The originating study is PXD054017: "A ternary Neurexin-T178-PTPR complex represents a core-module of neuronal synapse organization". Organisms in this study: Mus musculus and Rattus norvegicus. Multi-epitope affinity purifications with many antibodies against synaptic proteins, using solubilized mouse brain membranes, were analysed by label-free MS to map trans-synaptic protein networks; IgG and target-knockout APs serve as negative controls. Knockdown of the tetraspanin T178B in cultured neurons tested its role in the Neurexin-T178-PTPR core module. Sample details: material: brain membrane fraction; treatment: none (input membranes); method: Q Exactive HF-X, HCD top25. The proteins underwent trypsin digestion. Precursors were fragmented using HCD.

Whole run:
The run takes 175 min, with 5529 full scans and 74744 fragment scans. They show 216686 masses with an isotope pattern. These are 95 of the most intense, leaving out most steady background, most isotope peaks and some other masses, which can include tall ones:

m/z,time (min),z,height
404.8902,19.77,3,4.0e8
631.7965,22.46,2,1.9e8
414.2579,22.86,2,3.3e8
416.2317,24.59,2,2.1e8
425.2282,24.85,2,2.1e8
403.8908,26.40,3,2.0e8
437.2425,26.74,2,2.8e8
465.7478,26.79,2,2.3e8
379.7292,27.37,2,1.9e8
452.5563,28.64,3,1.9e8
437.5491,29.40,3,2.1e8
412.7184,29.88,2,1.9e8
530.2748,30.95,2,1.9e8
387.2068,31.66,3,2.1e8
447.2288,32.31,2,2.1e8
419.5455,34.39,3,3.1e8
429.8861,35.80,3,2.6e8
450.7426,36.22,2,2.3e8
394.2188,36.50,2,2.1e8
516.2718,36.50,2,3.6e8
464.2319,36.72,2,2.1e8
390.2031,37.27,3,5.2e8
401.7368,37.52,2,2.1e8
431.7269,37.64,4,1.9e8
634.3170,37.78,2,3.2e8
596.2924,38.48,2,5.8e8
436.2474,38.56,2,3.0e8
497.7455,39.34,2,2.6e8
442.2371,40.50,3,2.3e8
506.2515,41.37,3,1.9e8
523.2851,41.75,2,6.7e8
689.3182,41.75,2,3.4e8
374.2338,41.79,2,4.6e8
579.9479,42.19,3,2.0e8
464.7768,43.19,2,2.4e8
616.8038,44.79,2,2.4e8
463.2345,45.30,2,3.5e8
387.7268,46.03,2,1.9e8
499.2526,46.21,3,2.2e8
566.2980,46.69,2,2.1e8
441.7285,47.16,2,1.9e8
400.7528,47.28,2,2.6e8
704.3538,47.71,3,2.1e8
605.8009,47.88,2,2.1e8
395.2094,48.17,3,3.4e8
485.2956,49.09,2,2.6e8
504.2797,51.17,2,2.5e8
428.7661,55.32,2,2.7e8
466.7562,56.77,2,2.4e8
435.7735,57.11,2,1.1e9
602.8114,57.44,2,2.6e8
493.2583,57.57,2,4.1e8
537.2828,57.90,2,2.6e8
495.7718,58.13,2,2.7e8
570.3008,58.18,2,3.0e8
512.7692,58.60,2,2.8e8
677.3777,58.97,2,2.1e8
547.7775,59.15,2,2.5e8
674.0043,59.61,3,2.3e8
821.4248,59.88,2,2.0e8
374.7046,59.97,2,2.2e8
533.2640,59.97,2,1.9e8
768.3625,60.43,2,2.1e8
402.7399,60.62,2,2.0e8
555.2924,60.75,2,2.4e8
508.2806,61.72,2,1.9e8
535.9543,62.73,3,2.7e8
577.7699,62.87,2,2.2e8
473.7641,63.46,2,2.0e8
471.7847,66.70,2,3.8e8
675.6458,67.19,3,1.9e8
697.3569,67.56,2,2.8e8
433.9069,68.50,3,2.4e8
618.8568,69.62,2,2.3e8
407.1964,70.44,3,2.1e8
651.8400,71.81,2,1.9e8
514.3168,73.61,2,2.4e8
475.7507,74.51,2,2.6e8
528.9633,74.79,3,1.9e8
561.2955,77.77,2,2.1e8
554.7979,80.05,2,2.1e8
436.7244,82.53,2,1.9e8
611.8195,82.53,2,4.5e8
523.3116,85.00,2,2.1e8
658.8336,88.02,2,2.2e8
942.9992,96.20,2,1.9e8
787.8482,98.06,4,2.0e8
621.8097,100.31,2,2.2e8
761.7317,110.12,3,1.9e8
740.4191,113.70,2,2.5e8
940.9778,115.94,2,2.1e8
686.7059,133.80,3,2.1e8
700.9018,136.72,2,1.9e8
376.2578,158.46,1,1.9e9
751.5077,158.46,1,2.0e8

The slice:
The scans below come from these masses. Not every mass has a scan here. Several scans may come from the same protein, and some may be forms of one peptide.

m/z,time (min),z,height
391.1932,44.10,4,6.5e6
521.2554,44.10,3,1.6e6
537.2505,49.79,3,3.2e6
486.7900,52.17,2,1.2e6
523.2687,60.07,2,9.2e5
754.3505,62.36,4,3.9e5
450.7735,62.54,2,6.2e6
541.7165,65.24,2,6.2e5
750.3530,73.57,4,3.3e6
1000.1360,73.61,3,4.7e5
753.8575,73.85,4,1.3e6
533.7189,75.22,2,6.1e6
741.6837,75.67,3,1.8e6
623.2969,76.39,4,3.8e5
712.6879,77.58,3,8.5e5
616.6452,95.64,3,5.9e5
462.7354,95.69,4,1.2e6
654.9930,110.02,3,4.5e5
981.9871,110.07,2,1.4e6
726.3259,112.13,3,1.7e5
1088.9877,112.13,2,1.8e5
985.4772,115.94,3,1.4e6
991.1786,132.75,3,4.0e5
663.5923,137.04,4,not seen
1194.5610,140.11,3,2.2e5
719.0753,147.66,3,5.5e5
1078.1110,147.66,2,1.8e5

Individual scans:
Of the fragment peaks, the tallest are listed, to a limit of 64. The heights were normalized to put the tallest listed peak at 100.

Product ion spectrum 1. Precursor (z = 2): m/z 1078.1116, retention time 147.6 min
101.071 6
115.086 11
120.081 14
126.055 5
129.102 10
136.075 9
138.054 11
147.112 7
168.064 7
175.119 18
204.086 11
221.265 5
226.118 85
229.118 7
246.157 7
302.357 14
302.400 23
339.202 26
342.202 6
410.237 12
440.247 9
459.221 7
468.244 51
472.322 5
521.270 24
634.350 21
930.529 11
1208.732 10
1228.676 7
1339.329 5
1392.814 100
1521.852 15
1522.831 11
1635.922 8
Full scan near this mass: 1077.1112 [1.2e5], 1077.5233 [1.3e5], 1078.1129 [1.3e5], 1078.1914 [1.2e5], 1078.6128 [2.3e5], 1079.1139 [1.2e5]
Suggested sequence: [Gln->pyro-Glu]-QALPQLEPSPSPSALLALLAR
Assignment confidence: fairly confident, 90%
Source protein: Calmodulin-regulated spectrin-associated protein 3 (Camsap3, Q80VC9)
Peaks accounted for:
y1 175.119
y2 246.157
y4 472.322
y12 1208.732
y14 1392.814
y15 1521.852
y18++ 930.529
b5 521.270
b6 634.350
internal LPQ 339.202
internal ALPQ 410.237
internal PQLE 468.244
immonium Q 101.071
y15 isotope 1522.831

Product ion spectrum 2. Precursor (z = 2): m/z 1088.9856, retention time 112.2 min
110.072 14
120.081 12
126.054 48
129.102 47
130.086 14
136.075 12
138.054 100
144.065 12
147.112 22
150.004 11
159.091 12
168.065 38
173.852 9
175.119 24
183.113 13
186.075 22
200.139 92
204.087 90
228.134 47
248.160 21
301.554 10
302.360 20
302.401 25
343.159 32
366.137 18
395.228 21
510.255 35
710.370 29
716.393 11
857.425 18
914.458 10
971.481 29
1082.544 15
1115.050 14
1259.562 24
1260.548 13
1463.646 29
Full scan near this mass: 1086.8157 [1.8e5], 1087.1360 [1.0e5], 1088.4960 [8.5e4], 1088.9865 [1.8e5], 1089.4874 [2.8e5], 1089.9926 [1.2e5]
Suggested sequence: NIDADGQGFC[Carbamidomethyl]QGGFSIDFTK
Assignment confidence: confident, 99%
Source protein: Integrin alpha-V (Itgav, P43406)
Peaks accounted for:
y1 147.112
y2 248.160
y3 395.228
y4 510.255
y6 710.370
y8 914.458
y9 971.481
y11 1259.562
y13 1463.646
b2 228.134
b3 343.159
y1-H2O 129.102
y1-NH3 130.086
a2 200.139
immonium F 120.081
y11 isotope 1260.548

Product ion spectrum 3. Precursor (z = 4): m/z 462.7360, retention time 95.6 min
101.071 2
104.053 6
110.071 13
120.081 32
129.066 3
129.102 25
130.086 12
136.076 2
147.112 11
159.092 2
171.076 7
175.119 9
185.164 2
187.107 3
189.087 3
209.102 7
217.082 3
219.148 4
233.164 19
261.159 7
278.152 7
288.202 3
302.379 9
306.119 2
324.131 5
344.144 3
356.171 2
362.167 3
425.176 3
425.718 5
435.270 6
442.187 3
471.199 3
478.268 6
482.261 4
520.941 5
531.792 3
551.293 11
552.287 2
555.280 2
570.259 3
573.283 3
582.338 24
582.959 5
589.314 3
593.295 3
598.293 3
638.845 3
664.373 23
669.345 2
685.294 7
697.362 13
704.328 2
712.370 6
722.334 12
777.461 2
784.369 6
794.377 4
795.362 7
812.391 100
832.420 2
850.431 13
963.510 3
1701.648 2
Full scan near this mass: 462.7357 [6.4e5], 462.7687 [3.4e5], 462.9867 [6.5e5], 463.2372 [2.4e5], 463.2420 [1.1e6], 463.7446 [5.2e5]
Suggested sequence: TDAHFVDVIKEDSLMK
Assignment confidence: confident, 99%
Source protein: Adenylate cyclase type 9 (Adcy9, P51830)
Peaks accounted for:
y1 147.112
y2 278.152
y4 478.268
y5 593.295
y6 722.334
y7 850.431
y7++ 425.718
y8 963.510
y8++ 482.261
y9++ 531.792
y10++ 589.314
y11++ 638.845
y12++ 712.370
y13+++ 520.941
y15+++ 582.959
b2 217.082
b4 425.176
y1-H2O 129.102
y1-NH3 130.086
y6-H2O 704.328
y7-H2O 832.420
b10-NH3++ 555.280
a2 189.087
internal DAH 324.131
internal AHF 356.171
internal FVD 362.167
internal DAHF 471.199
immonium M 104.053
immonium H 110.071
immonium F 120.081

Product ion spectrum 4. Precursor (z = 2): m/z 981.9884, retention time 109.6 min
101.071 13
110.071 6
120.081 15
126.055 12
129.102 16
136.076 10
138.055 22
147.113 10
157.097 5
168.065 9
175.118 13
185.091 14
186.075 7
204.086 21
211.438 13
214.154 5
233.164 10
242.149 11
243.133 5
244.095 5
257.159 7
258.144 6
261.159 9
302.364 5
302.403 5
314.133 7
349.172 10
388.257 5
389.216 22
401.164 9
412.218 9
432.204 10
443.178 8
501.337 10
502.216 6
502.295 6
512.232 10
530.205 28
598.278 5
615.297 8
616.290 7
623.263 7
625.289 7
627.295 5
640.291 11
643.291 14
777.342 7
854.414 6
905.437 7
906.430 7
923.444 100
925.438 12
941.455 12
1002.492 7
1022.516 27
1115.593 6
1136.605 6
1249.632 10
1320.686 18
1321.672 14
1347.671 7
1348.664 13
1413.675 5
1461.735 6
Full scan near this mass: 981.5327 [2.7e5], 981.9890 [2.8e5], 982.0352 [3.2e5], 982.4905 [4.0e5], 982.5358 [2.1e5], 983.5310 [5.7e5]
Suggested sequence: SPTDEIANLVPSVQYSDK
Assignment confidence: confident, 99%
Source protein: Adenylate cyclase type 9 (Adcy9, P51830)
Peaks accounted for:
y1 147.113
y3 349.172
y4 512.232
y5 640.291
y8 923.444
y9 1022.516
y11 1249.632
y12 1320.686
b2 185.091
b4 401.164
b5 530.205
b6 643.291
b9 941.455
y1-H2O 129.102
y5-NH3 623.263
y8-H2O 905.437
y8-NH3 906.430
b6-H2O 625.289
a2 157.097
a3 258.144
a5 502.216
a6 615.297
internal EI 243.133
internal PTD 314.133
internal PSVQ 412.218
internal PTDE 443.178
internal PTDEIA 627.295
immonium Q 101.071
immonium Y 136.076
y12 isotope 1321.672
Further peaks fit a co-eluting peptide: FIQLLSDQSDQSVLIQK, charge 2, m/z 981.53; its peaks: b2 261.159, y3 388.257, b3 389.216, y4 501.337, b4 502.295, y12 1347.671, b13 1461.735

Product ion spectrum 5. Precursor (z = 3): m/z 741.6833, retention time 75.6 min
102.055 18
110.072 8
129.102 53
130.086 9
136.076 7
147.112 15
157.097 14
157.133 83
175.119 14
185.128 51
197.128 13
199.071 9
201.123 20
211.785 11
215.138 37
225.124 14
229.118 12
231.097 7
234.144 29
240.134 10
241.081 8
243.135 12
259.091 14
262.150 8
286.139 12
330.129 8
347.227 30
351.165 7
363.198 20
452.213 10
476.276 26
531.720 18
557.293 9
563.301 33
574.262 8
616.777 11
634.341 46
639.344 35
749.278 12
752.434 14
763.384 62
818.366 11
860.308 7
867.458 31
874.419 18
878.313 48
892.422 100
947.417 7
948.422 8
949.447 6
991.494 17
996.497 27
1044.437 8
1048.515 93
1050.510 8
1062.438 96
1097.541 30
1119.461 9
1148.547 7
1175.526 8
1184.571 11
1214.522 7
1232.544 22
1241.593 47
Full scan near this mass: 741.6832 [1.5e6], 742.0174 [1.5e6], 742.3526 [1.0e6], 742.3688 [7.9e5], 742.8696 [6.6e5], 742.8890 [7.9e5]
Suggested sequence: AIE[Methyl]KDSC[Carbamidomethyl]EDIGVEEASELSK
Assignment confidence: doubtful, 30%
Close rivals: AIEKDSC[Carbamidomethyl]E[Methyl]DIGVEEASELSK (doubtful, 20%); AIEKD[Methyl]SC[Carbamidomethyl]EDIGVEEASELSK (doubtful, 15%); AIEK[Methyl]DSC[Carbamidomethyl]EDIGVEEASELSK (doubtful, 15%)
Source protein: Adenylate cyclase type 9 (Adcy9, P51830)
Fragments explained for the first candidate:
y1 147.112
y2 234.144
y3 347.227
y4 476.276
y5 563.301
y6 634.341
y7 763.384
y8 892.422
y9 991.494
y10 1048.515
y17++ 948.422
b2 185.128
b7 818.366
b8 947.417
b9 1062.438
b9++ 531.720
b10 1175.526
b11 1232.544
b11++ 616.777
y1-H2O 129.102
y1-NH3 130.086
b9-H2O 1044.437
b11-H2O 1214.522
a2 157.133
internal GV 157.097
internal LS 201.123
internal EL-CO 215.138
internal EL-H2O 225.124
internal DI 229.118
internal EE-CO 231.097
internal EE-H2O 241.081
internal EL 243.135
internal EE 259.091
internal DIG 286.139
internal EEA 330.129
immonium E 102.055

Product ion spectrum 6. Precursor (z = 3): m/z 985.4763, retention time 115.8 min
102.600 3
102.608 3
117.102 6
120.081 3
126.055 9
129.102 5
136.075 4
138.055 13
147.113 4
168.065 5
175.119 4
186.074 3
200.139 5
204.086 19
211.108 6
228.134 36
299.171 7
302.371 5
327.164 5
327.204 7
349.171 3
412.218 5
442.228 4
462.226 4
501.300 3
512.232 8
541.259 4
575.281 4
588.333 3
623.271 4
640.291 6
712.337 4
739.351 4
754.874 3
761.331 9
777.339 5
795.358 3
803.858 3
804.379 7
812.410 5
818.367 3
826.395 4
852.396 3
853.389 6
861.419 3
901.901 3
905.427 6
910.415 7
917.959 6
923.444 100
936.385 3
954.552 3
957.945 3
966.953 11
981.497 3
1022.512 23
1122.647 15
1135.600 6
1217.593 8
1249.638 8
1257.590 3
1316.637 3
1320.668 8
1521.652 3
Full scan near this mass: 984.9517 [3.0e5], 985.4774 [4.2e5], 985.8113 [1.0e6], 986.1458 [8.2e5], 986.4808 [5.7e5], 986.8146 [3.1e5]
Compared with scan 4, the neutral mass is about 991.44 Da heavier. Shared peaks include that scan's y1, y3, y4, y5, y8, y9, y11 and y12. Shifted by that mass: that scan's b5 to 1521.652 (b14 here).
Suggested sequence: VQVDGSIGRS[Phospho]PTDEIANLVPSVQYSDK
Assignment confidence: leaning, 65%
Close rivals: VQVDGS[Phospho]IGRSPTDEIANLVPSVQYSDK (doubtful, 25%); VQVDGSIGRSPT[Phospho]DEIANLVPSVQYSDK (doubtful, 5%)
Source protein: Adenylate cyclase type 9 (Adcy9, P51830)
Fragments explained for the first candidate:
y1 147.113
y3 349.171
y4 512.232
y5 640.291
y7 826.395
y8 923.444
y8++ 462.226
y9 1022.512
y10 1135.600
y11 1249.638
y12 1320.668
b2 228.134
b3 327.204
b4 442.228
b14 1521.652
b14++ 761.331
b16++ 853.389
b17++ 910.415
b18++ 966.953
y1-H2O 129.102
y5-NH3 623.271
y8-H2O 905.427
b2-NH3 211.108
b14-H3PO4++ 712.337
b17-H3PO4++ 861.419
b17-NH3++ 901.901
b18-H3PO4++ 917.959
b18-H2O++ 957.945
a2 200.139
internal IAN 299.171
internal PSVQ 412.218
internal PSVQY 575.281
immonium Y 136.075

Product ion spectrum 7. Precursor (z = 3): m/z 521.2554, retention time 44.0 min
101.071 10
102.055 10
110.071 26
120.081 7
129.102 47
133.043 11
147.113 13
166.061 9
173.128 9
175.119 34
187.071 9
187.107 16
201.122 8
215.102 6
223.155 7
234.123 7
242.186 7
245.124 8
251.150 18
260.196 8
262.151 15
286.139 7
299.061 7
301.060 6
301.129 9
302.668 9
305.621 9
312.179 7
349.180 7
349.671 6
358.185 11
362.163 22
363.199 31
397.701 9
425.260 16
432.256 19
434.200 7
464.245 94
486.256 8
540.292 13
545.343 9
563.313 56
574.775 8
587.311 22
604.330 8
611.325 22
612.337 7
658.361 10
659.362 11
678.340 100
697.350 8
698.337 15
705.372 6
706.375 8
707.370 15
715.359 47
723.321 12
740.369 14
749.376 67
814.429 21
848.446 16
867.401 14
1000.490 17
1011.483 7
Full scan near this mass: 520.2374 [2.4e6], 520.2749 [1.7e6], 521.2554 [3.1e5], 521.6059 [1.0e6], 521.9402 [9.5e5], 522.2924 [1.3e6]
Suggested sequence: LHYHGDVEADLHR
Assignment confidence: confident, 99%
Source protein: Adenylate cyclase type 9 (Adcy9, P51830)
Peaks accounted for:
y1 175.119
y2 312.179
y3 425.260
y4 540.292
y5 611.325
y6 740.369
y9 1011.483
y10++ 574.775
b2 251.150
b6 723.321
b6++ 362.163
a2 223.155
immonium E 102.055
immonium H 110.071
y5 isotope 612.337

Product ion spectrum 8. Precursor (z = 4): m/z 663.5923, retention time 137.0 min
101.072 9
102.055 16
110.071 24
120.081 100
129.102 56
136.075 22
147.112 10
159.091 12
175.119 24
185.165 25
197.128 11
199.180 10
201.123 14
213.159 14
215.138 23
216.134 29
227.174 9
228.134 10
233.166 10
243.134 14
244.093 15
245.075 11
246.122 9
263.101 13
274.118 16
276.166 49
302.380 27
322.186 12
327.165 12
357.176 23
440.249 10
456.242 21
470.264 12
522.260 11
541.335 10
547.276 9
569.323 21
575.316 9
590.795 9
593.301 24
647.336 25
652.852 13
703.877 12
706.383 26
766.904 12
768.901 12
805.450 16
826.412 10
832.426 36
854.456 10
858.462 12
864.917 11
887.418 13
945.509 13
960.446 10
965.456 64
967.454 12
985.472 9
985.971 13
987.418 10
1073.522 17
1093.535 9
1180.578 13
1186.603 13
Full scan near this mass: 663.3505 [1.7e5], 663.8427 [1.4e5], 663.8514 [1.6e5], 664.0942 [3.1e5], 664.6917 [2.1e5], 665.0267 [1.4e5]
Suggested sequence: VLNELIGDFDELLSKPDYNSIEK
Assignment confidence: confident, 99%
Source protein: Adenylate cyclase type 9 (Adcy9, P51830)
Peaks accounted for:
y1 147.112
y8 965.456
y9 1093.535
y9++ 547.276
y10 1180.578
y10++ 590.795
y11++ 647.336
y12++ 703.877
y17++ 985.472
b2 213.159
b4 456.242
b5 569.323
b8 854.456
y1-H2O 129.102
a2 185.165
a5 541.335
internal LNE 357.176
internal LNEL 470.264
immonium E 102.055
immonium F 120.081
immonium Y 136.075
y17++ isotope 985.971
Further peaks fit a co-eluting peptide: YTSALTHDAILVIAEAFR, charge 3, m/z 664.36; its peaks: y1 175.119, y2 322.186, y4 522.260, y5 593.301, y6 706.383, y7 805.450, b9 960.446, b10 1073.522, b11 1186.603

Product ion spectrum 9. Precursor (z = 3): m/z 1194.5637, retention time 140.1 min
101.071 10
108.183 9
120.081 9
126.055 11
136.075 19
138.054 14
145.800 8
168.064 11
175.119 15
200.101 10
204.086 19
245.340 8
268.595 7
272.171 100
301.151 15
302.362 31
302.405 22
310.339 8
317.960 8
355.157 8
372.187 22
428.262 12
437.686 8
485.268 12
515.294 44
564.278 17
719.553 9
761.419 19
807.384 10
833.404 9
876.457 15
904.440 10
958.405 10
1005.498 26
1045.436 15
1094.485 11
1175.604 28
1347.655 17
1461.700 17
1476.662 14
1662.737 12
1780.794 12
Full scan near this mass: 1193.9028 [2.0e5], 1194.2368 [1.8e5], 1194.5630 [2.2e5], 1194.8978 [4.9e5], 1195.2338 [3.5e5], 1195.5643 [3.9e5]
Suggested sequence: TAQAIFDDSYLGYSVAVGDFNGDGIEDFVSGVPR
Assignment confidence: fairly confident, 90%
Source protein: Integrin alpha-V (Itgav, P43406)
Peaks accounted for:
y1 175.119
y2 272.171
y4 428.262
y5 515.294
y8 876.457
y9 1005.498
y11 1175.604
y13 1347.655
y14 1461.700
y17 1780.794
b3 301.151
b4 372.187
b5 485.268
b4-NH3 355.157
b10-H2O 1094.485
internal AQ 200.101
immonium Q 101.071
immonium F 120.081
immonium Y 136.075
Further peaks fit a co-eluting peptide: ALSLGGQVWGNFLSC[Carbamidomethyl]FSPEYR, charge 2, m/z 1194.58; its peaks: y4 564.278, y7 958.405, y8 1045.436, y12 1476.662, y13 1662.737

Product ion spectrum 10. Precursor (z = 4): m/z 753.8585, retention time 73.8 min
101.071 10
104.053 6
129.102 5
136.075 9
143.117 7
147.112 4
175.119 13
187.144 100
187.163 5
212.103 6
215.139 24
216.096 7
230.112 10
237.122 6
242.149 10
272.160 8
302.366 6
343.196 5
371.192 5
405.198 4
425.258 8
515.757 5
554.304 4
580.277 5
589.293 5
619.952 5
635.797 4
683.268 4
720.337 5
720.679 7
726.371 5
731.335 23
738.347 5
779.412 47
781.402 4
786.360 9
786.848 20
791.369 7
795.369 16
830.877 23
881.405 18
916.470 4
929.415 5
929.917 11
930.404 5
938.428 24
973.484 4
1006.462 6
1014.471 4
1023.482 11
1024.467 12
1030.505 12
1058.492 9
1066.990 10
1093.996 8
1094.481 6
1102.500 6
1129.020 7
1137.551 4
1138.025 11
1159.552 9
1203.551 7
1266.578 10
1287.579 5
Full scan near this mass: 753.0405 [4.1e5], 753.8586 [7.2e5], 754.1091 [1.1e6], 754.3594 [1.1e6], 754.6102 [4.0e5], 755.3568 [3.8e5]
Suggested sequence: TIGATYMAASGLNTAQC[Propionamide]QEGGHPQEHLR
Assignment confidence: leaning, 75%
Source protein: Adenylate cyclase type 9 (Adcy9, P51830), if the peptide is right
Peaks accounted for:
y1 175.119
y3 425.258
y4 554.304
y6 779.412
y7 916.470
y8 973.484
y9 1030.505
y9++ 515.757
y10 1159.552
y10++ 580.277
y12++ 731.335
y13++ 795.369
y14++ 830.877
y15++ 881.405
y16++ 938.428
y18++ 1023.482
y19++ 1066.990
y20++ 1102.500
y21++ 1138.025
y22++ 1203.551
b2 215.139
b3 272.160
b4 343.196
b7 738.347
b11 1024.467
b12 1137.551
y11-NH3++ 635.797
y13-H2O++ 786.360
y13-NH3++ 786.848
y16-H2O++ 929.415
y16-NH3++ 929.917
y18-H2O++ 1014.471
y19-NH3++ 1058.492
y20-NH3++ 1093.996
y21-H2O++ 1129.020
b6-H2O 589.293
b7-H2O 720.337
b8-H2O 791.369
b11-H2O 1006.462
a2 187.144
internal GAT-H2O 212.103
internal NT 216.096
internal GAT 230.112
internal IGA 242.149
immonium Q 101.071
immonium M 104.053
immonium Y 136.075
y16-NH3++ isotope 930.404
y20-NH3++ isotope 1094.481

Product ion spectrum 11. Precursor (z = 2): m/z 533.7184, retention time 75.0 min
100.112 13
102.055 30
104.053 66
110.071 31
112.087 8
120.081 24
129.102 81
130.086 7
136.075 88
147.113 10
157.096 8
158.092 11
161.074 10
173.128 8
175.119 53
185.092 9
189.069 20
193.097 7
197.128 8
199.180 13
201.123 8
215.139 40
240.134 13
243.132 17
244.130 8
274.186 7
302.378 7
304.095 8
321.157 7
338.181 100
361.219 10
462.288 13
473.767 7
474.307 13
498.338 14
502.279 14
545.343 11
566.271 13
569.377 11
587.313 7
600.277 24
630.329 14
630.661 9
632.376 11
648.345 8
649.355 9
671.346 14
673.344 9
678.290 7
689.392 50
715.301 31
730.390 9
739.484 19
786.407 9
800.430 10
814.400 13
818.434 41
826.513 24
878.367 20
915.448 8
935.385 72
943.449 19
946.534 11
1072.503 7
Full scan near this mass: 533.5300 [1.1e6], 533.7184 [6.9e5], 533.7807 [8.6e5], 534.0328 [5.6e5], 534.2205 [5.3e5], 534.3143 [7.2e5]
Suggested sequence: MGYDFDYR
Assignment confidence: confident, 99%
Source protein: Adenylate cyclase type 9 (Adcy9, P51830)
Peaks accounted for:
y1 175.119
y2 338.181
y4 600.277
y5 715.301
y6 878.367
y7 935.385
b2 189.069
y1-NH3 158.092
y2-NH3 321.157
a2 161.074
immonium M 104.053
immonium R-NH3 112.087
immonium F 120.081
immonium Y 136.075
Further peaks fit a co-eluting peptide: GSPSGLAPILR, charge 2, m/z 534.31; its peaks: y4 498.338, y5 569.377, y7 739.484, y8 826.513

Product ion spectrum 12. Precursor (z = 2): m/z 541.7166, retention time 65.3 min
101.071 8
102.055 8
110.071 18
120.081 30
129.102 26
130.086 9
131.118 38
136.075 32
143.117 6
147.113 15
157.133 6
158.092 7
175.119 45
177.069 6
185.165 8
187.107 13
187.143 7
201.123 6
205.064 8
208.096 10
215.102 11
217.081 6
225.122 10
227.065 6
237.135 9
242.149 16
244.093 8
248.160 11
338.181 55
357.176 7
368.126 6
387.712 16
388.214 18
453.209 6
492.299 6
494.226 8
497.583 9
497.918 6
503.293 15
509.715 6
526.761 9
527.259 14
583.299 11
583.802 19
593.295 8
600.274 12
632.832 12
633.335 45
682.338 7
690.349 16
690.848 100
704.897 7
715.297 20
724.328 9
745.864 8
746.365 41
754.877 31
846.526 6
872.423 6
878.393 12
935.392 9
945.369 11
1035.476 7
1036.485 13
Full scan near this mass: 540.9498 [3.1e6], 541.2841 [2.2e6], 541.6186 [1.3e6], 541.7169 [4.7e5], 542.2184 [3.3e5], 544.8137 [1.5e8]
Relative to scan 11, the neutral mass is about 16.00 Da heavier. Shared peaks include that scan's y1, y2, y4, y5 and y7. Moved by the same mass: scan 11's b2 to 205.064.
Suggested sequence: M[Oxidation]GYDFDYR
Assignment confidence: confident, 99%
Source protein: Adenylate cyclase type 9 (Adcy9, P51830)
Peaks accounted for:
y1 175.119
y2 338.181
y3 453.209
y4 600.274
y5 715.297
y7 935.392
b2 205.064
b3 368.126
y1-NH3 158.092
a2 177.069
precursor-CH4SO++ 509.715
immonium F 120.081
immonium Y 136.075

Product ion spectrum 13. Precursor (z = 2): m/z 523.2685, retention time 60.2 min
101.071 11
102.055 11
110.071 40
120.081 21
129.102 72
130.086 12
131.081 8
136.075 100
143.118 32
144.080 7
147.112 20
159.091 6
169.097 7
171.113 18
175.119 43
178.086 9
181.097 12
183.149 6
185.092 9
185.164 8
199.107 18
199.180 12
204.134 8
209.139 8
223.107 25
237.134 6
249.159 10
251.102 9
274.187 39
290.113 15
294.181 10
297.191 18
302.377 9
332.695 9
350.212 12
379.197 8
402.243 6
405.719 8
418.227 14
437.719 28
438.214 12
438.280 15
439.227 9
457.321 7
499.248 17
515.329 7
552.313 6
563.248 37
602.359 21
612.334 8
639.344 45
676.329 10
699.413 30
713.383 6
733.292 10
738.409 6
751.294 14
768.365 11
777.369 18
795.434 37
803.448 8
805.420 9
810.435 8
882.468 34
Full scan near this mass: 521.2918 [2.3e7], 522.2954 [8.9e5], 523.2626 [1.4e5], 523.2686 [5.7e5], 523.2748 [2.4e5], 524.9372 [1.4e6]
Suggested sequence: YSGVSLYTR
Assignment confidence: confident, 98%
Source protein: Sterol regulatory element-binding protein cleavage-activating protein (Scap, Q6GQT6)
Peaks accounted for:
y1 175.119
y3 439.227
y4 552.313
y5 639.344
y6 738.409
y7 795.434
y8 882.468
b2 251.102
b3-H2O 290.113
a2 223.107
immonium Y 136.075

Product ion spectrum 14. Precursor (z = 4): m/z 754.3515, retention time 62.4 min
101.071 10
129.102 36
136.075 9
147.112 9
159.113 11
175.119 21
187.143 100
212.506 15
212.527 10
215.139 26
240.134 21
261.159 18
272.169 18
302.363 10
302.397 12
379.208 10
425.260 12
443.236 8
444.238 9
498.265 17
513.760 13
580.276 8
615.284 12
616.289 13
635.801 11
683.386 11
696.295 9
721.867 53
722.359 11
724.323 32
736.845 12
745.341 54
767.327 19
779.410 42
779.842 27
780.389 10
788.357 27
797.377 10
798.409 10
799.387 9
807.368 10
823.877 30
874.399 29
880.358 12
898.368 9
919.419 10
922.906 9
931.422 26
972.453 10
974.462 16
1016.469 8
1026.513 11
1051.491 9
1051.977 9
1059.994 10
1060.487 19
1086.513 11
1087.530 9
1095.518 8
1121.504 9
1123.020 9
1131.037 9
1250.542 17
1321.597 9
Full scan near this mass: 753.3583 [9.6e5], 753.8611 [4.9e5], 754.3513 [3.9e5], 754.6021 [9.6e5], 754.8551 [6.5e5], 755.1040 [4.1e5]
Suggested sequence: TIGATYM[Oxidation]AASGLNTAQC[Carbamidomethyl]QEGGHPQEHLR
Assignment confidence: confident, 99%
Source protein: Adenylate cyclase type 9 (Adcy9, P51830)
Peaks accounted for:
y1 175.119
y3 425.260
y6 779.410
y10++ 580.276
y12++ 724.323
y13++ 788.357
y14++ 823.877
y15++ 874.399
y16++ 931.422
y18++ 1016.469
y19++ 1059.994
y20++ 1095.518
y21++ 1131.037
b2 215.139
b3 272.169
b5 444.238
y11-NH3++ 635.801
y13-NH3++ 779.842
y16-NH3++ 922.906
y19-NH3++ 1051.491
y20-H2O++ 1086.513
b8-H2O 807.368
b13-NH3 1250.542
a2 187.143
immonium Q 101.071
immonium Y 136.075
y19-NH3++ isotope 1051.977
y19++ isotope 1060.487

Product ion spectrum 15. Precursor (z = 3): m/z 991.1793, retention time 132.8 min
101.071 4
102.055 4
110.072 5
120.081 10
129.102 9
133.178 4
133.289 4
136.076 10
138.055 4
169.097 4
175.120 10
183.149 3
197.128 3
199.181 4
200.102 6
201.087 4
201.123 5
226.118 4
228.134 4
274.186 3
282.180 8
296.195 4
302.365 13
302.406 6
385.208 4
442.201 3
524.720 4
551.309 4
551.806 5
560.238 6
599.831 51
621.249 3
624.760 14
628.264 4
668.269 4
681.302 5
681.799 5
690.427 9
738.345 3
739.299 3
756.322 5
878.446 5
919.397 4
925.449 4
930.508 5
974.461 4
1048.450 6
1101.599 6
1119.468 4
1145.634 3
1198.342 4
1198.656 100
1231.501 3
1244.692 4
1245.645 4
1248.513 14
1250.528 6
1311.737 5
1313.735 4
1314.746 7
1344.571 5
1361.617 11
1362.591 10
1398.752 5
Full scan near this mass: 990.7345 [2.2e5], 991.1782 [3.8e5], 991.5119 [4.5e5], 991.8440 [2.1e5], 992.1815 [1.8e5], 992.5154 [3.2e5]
Suggested sequence: AQNQGEGAYEAELIVSIPPQADFIGVVR
Assignment confidence: confident, 99%
Source protein: Integrin alpha-V (Itgav, P43406)
Peaks accounted for:
y1 175.120
y2 274.186
y6 690.427
y10 1101.599
y10++ 551.309
y11 1198.656
y11++ 599.831
y12 1311.737
y13 1398.752
b2 200.102
b4 442.201
b6 628.264
b8 756.322
b9 919.397
b10 1048.450
b11 1119.468
b12 1248.513
b13 1361.617
b7-NH3 668.269
b8-NH3 739.299
b12-NH3 1231.501
b13-NH3 1344.571
internal EA 201.087
internal SI 201.123
internal PQ 226.118
immonium Q 101.071
immonium E 102.055
immonium F 120.081
immonium Y 136.076
y10++ isotope 551.806

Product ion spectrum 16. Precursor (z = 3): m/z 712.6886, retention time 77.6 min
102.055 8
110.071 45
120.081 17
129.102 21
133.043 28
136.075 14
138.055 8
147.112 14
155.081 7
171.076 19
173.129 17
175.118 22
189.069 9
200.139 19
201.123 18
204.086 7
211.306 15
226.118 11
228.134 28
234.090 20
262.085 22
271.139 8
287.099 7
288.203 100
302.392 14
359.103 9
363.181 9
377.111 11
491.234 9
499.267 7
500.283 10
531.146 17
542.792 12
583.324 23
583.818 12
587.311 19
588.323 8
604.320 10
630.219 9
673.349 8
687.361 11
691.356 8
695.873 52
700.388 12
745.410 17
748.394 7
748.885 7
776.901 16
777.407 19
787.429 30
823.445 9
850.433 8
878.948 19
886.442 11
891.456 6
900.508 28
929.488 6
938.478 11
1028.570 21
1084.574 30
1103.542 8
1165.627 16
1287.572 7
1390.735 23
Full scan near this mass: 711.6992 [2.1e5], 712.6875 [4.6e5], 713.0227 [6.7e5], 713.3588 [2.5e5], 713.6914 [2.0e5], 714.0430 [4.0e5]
Suggested sequence: C[Carbamidomethyl]TDNGVVPQHQLSISPDIR
Assignment confidence: confident, 99%
Source protein: Adenylate cyclase type 9 (Adcy9, P51830)
Peaks accounted for:
y1 175.118
y2 288.203
y4 500.283
y5 587.311
y6 700.388
y7 787.429
y8 900.508
y9 1028.570
y10 1165.627
y10++ 583.324
y12 1390.735
y12++ 695.873
y13++ 745.410
y15++ 823.445
b2 262.085
b3 377.111
y12-NH3++ 687.361
y17-NH3++ 929.488
b3-H2O 359.103
b5-NH3 531.146
b6-NH3 630.219
a1 133.043
a2 234.090
internal LS-CO 173.129
internal LS 201.123
internal PQ 226.118
internal NGV 271.139
internal DNG 287.099
internal PQH 363.181
internal PQHQ 491.234
internal PQHQL 604.320
internal PQHQLS 691.356
immonium H 110.071
y10++ isotope 583.818
y5 isotope 588.323

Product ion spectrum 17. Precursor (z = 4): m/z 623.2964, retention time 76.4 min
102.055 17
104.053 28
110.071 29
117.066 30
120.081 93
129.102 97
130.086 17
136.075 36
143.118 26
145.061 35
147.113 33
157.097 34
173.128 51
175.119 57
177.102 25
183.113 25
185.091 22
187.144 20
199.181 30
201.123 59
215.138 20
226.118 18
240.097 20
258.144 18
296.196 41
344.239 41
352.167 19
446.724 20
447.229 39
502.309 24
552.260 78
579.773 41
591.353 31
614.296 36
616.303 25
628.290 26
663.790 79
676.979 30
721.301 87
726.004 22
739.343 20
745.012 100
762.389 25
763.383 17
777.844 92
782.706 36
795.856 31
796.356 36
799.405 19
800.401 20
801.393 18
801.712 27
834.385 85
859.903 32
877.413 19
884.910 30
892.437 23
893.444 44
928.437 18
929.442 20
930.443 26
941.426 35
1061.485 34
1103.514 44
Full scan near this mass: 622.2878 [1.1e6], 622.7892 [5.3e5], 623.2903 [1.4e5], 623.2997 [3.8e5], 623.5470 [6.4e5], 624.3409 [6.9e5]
Suggested sequence: SGLGFFYKDEDKPEDEMAQKR
Assignment confidence: confident, 99%
Source protein: Calmodulin-regulated spectrin-associated protein 3 (Camsap3, Q80VC9)
Peaks accounted for:
y1 175.119
y4 502.309
y6 762.389
y7 877.413
y9 1103.514
y9++ 552.260
y10++ 616.303
y13++ 795.856
y14++ 859.903
y15++ 941.426
y16+++ 676.979
y17+++ 726.004
y18+++ 745.012
y19+++ 782.706
y20+++ 801.712
b2 145.061
b3 258.144
a2 117.066
internal GFF 352.167
immonium E 102.055
immonium M 104.053
immonium F 120.081
immonium Y 136.075
y6 isotope 763.383
y13++ isotope 796.356

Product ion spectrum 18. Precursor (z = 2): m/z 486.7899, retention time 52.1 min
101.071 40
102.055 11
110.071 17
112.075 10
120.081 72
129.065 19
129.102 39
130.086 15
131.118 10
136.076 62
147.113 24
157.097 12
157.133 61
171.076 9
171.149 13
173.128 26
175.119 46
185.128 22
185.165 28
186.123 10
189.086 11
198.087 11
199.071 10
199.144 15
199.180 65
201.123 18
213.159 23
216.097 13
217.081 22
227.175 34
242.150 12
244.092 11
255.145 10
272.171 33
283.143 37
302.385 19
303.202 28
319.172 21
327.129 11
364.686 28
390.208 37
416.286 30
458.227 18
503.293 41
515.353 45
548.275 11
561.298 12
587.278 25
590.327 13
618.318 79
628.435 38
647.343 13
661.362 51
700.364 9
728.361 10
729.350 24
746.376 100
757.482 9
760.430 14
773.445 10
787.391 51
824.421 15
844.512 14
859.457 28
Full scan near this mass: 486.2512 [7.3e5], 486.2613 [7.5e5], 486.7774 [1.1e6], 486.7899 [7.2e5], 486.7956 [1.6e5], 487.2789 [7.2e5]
Suggested sequence: NTEILAALK
Assignment confidence: fairly confident, 90%
Peaks accounted for:
y1 147.113
y5 515.353
y6 628.435
y7 757.482
b2 216.097
b4 458.227
y1-H2O 129.102
y1-NH3 130.086
b2-H2O 198.087
b2-NH3 199.071
b3-H2O 327.129
immonium E 102.055

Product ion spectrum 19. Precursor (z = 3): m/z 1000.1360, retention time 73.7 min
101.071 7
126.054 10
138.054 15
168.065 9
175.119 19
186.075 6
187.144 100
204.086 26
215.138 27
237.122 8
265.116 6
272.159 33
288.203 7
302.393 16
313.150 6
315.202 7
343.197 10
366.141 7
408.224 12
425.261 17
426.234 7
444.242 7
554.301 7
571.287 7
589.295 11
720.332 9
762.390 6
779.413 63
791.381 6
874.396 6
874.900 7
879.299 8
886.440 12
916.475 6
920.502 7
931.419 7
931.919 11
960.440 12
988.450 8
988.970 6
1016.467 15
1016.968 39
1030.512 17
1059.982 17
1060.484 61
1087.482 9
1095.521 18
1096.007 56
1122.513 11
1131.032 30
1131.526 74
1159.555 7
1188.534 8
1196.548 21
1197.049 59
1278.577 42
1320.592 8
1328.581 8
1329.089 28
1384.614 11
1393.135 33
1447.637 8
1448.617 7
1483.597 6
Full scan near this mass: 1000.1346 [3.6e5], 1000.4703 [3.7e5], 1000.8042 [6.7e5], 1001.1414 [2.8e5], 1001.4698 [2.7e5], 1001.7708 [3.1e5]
Against scan 14, the neutral mass is about 15.99 Da lighter. Shared peaks include that scan's y3, y6, y15++, y16++, y18++, y19++, y20++ and y21++.
Suggested sequence: TIGATYMAASGLNTAQC[Carbamidomethyl]QEGGHPQEHLR
Assignment confidence: confident, 99%
Source protein: Adenylate cyclase type 9 (Adcy9, P51830)
Peaks accounted for:
y1 175.119
y2 288.203
y3 425.261
y4 554.301
y6 779.413
y7 916.475
y9 1030.512
y10 1159.555
y12 1447.637
y15++ 874.396
y16++ 931.419
y18++ 1016.467
y19++ 1059.982
y20++ 1095.521
y21++ 1131.032
y22++ 1196.548
y24++ 1328.581
b2 215.138
b3 272.159
b4 343.197
b5 444.242
y6-NH3 762.390
y10-H2O++ 571.287
y21-NH3++ 1122.513
b5-H2O 426.234
b6-H2O 589.295
b7-H2O 720.332
b8-H2O 791.381
b25-H2O++ 1278.577
a2 187.144
a4 315.202
internal TY-CO 237.122
internal TY 265.116
internal YMA 366.141
immonium Q 101.071
y15++ isotope 874.900
y16++ isotope 931.919
y21++ isotope 1131.526
y22++ isotope 1197.049
y12 isotope 1448.617

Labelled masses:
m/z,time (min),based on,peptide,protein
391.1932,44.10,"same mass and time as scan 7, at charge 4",LHYHGDVEADLHR,Adcy9
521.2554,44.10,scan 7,LHYHGDVEADLHR,Adcy9
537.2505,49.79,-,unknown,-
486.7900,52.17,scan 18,NTEILAALK,-
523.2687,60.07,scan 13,YSGVSLYTR,Scap
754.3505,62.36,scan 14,TIGATYM[Oxidation]AASGLNTAQC[Carbamidomethyl]QEGGHPQEHLR,Adcy9
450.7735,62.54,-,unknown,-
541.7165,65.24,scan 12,M[Oxidation]GYDFDYR,Adcy9
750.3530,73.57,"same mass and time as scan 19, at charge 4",TIGATYMAASGLNTAQC[Carbamidomethyl]QEGGHPQEHLR,Adcy9
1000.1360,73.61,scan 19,TIGATYMAASGLNTAQC[Carbamidomethyl]QEGGHPQEHLR,Adcy9
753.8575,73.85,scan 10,TIGATYMAASGLNTAQC[Propionamide]QEGGHPQEHLR (uncertain),"Adcy9, if the peptide is right"
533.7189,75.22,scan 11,MGYDFDYR,Adcy9
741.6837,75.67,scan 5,AIE[Methyl]KDSC[Carbamidomethyl]EDIGVEEASELSK (site uncertain),Adcy9
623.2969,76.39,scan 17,SGLGFFYKDEDKPEDEMAQKR,Camsap3
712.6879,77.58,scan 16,C[Carbamidomethyl]TDNGVVPQHQLSISPDIR,Adcy9
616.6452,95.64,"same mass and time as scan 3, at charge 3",TDAHFVDVIKEDSLMK,Adcy9
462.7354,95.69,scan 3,TDAHFVDVIKEDSLMK,Adcy9
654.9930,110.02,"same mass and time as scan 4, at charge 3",SPTDEIANLVPSVQYSDK,Adcy9
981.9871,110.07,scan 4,SPTDEIANLVPSVQYSDK,Adcy9
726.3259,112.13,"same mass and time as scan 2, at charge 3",NIDADGQGFC[Carbamidomethyl]QGGFSIDFTK,Itgav
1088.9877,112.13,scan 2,NIDADGQGFC[Carbamidomethyl]QGGFSIDFTK,Itgav
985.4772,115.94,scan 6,VQVDGSIGRS[Phospho]PTDEIANLVPSVQYSDK (site uncertain),Adcy9
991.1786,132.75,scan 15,AQNQGEGAYEAELIVSIPPQADFIGVVR,Itgav
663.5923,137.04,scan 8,VLNELIGDFDELLSKPDYNSIEK,Adcy9
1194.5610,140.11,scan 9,TAQAIFDDSYLGYSVAVGDFNGDGIEDFVSGVPR,Itgav
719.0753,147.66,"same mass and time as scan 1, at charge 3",[Gln->pyro-Glu]-QALPQLEPSPSPSALLALLAR,Camsap3
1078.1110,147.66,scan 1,[Gln->pyro-Glu]-QALPQLEPSPSPSALLALLAR,Camsap3

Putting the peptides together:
- Scans 1 and 17: 2 peptides of Calmodulin-regulated spectrin-associated protein 3 (Camsap3, Q80VC9). These scans cover residues 90-110 and 881-901 of its 1252 residues.
- Scans 2, 9 and 15: 3 peptides of Integrin alpha-V (Itgav, P43406). These scans cover residues 176-195, 242-275 and 661-688 of its 1044 residues.
- Scans 3, 4, 5, 6, 7, 8, 11, 12, 14, 16 and 19: 9 peptides of Adenylate cyclase type 9 (Adcy9, P51830). These scans cover residues 724-739, 1006-1018, 1084-1106, 1109-1136, 1219-1226, 1245-1290 and 1327-1346 of its 1353 residues. Scan 10 may belong here too.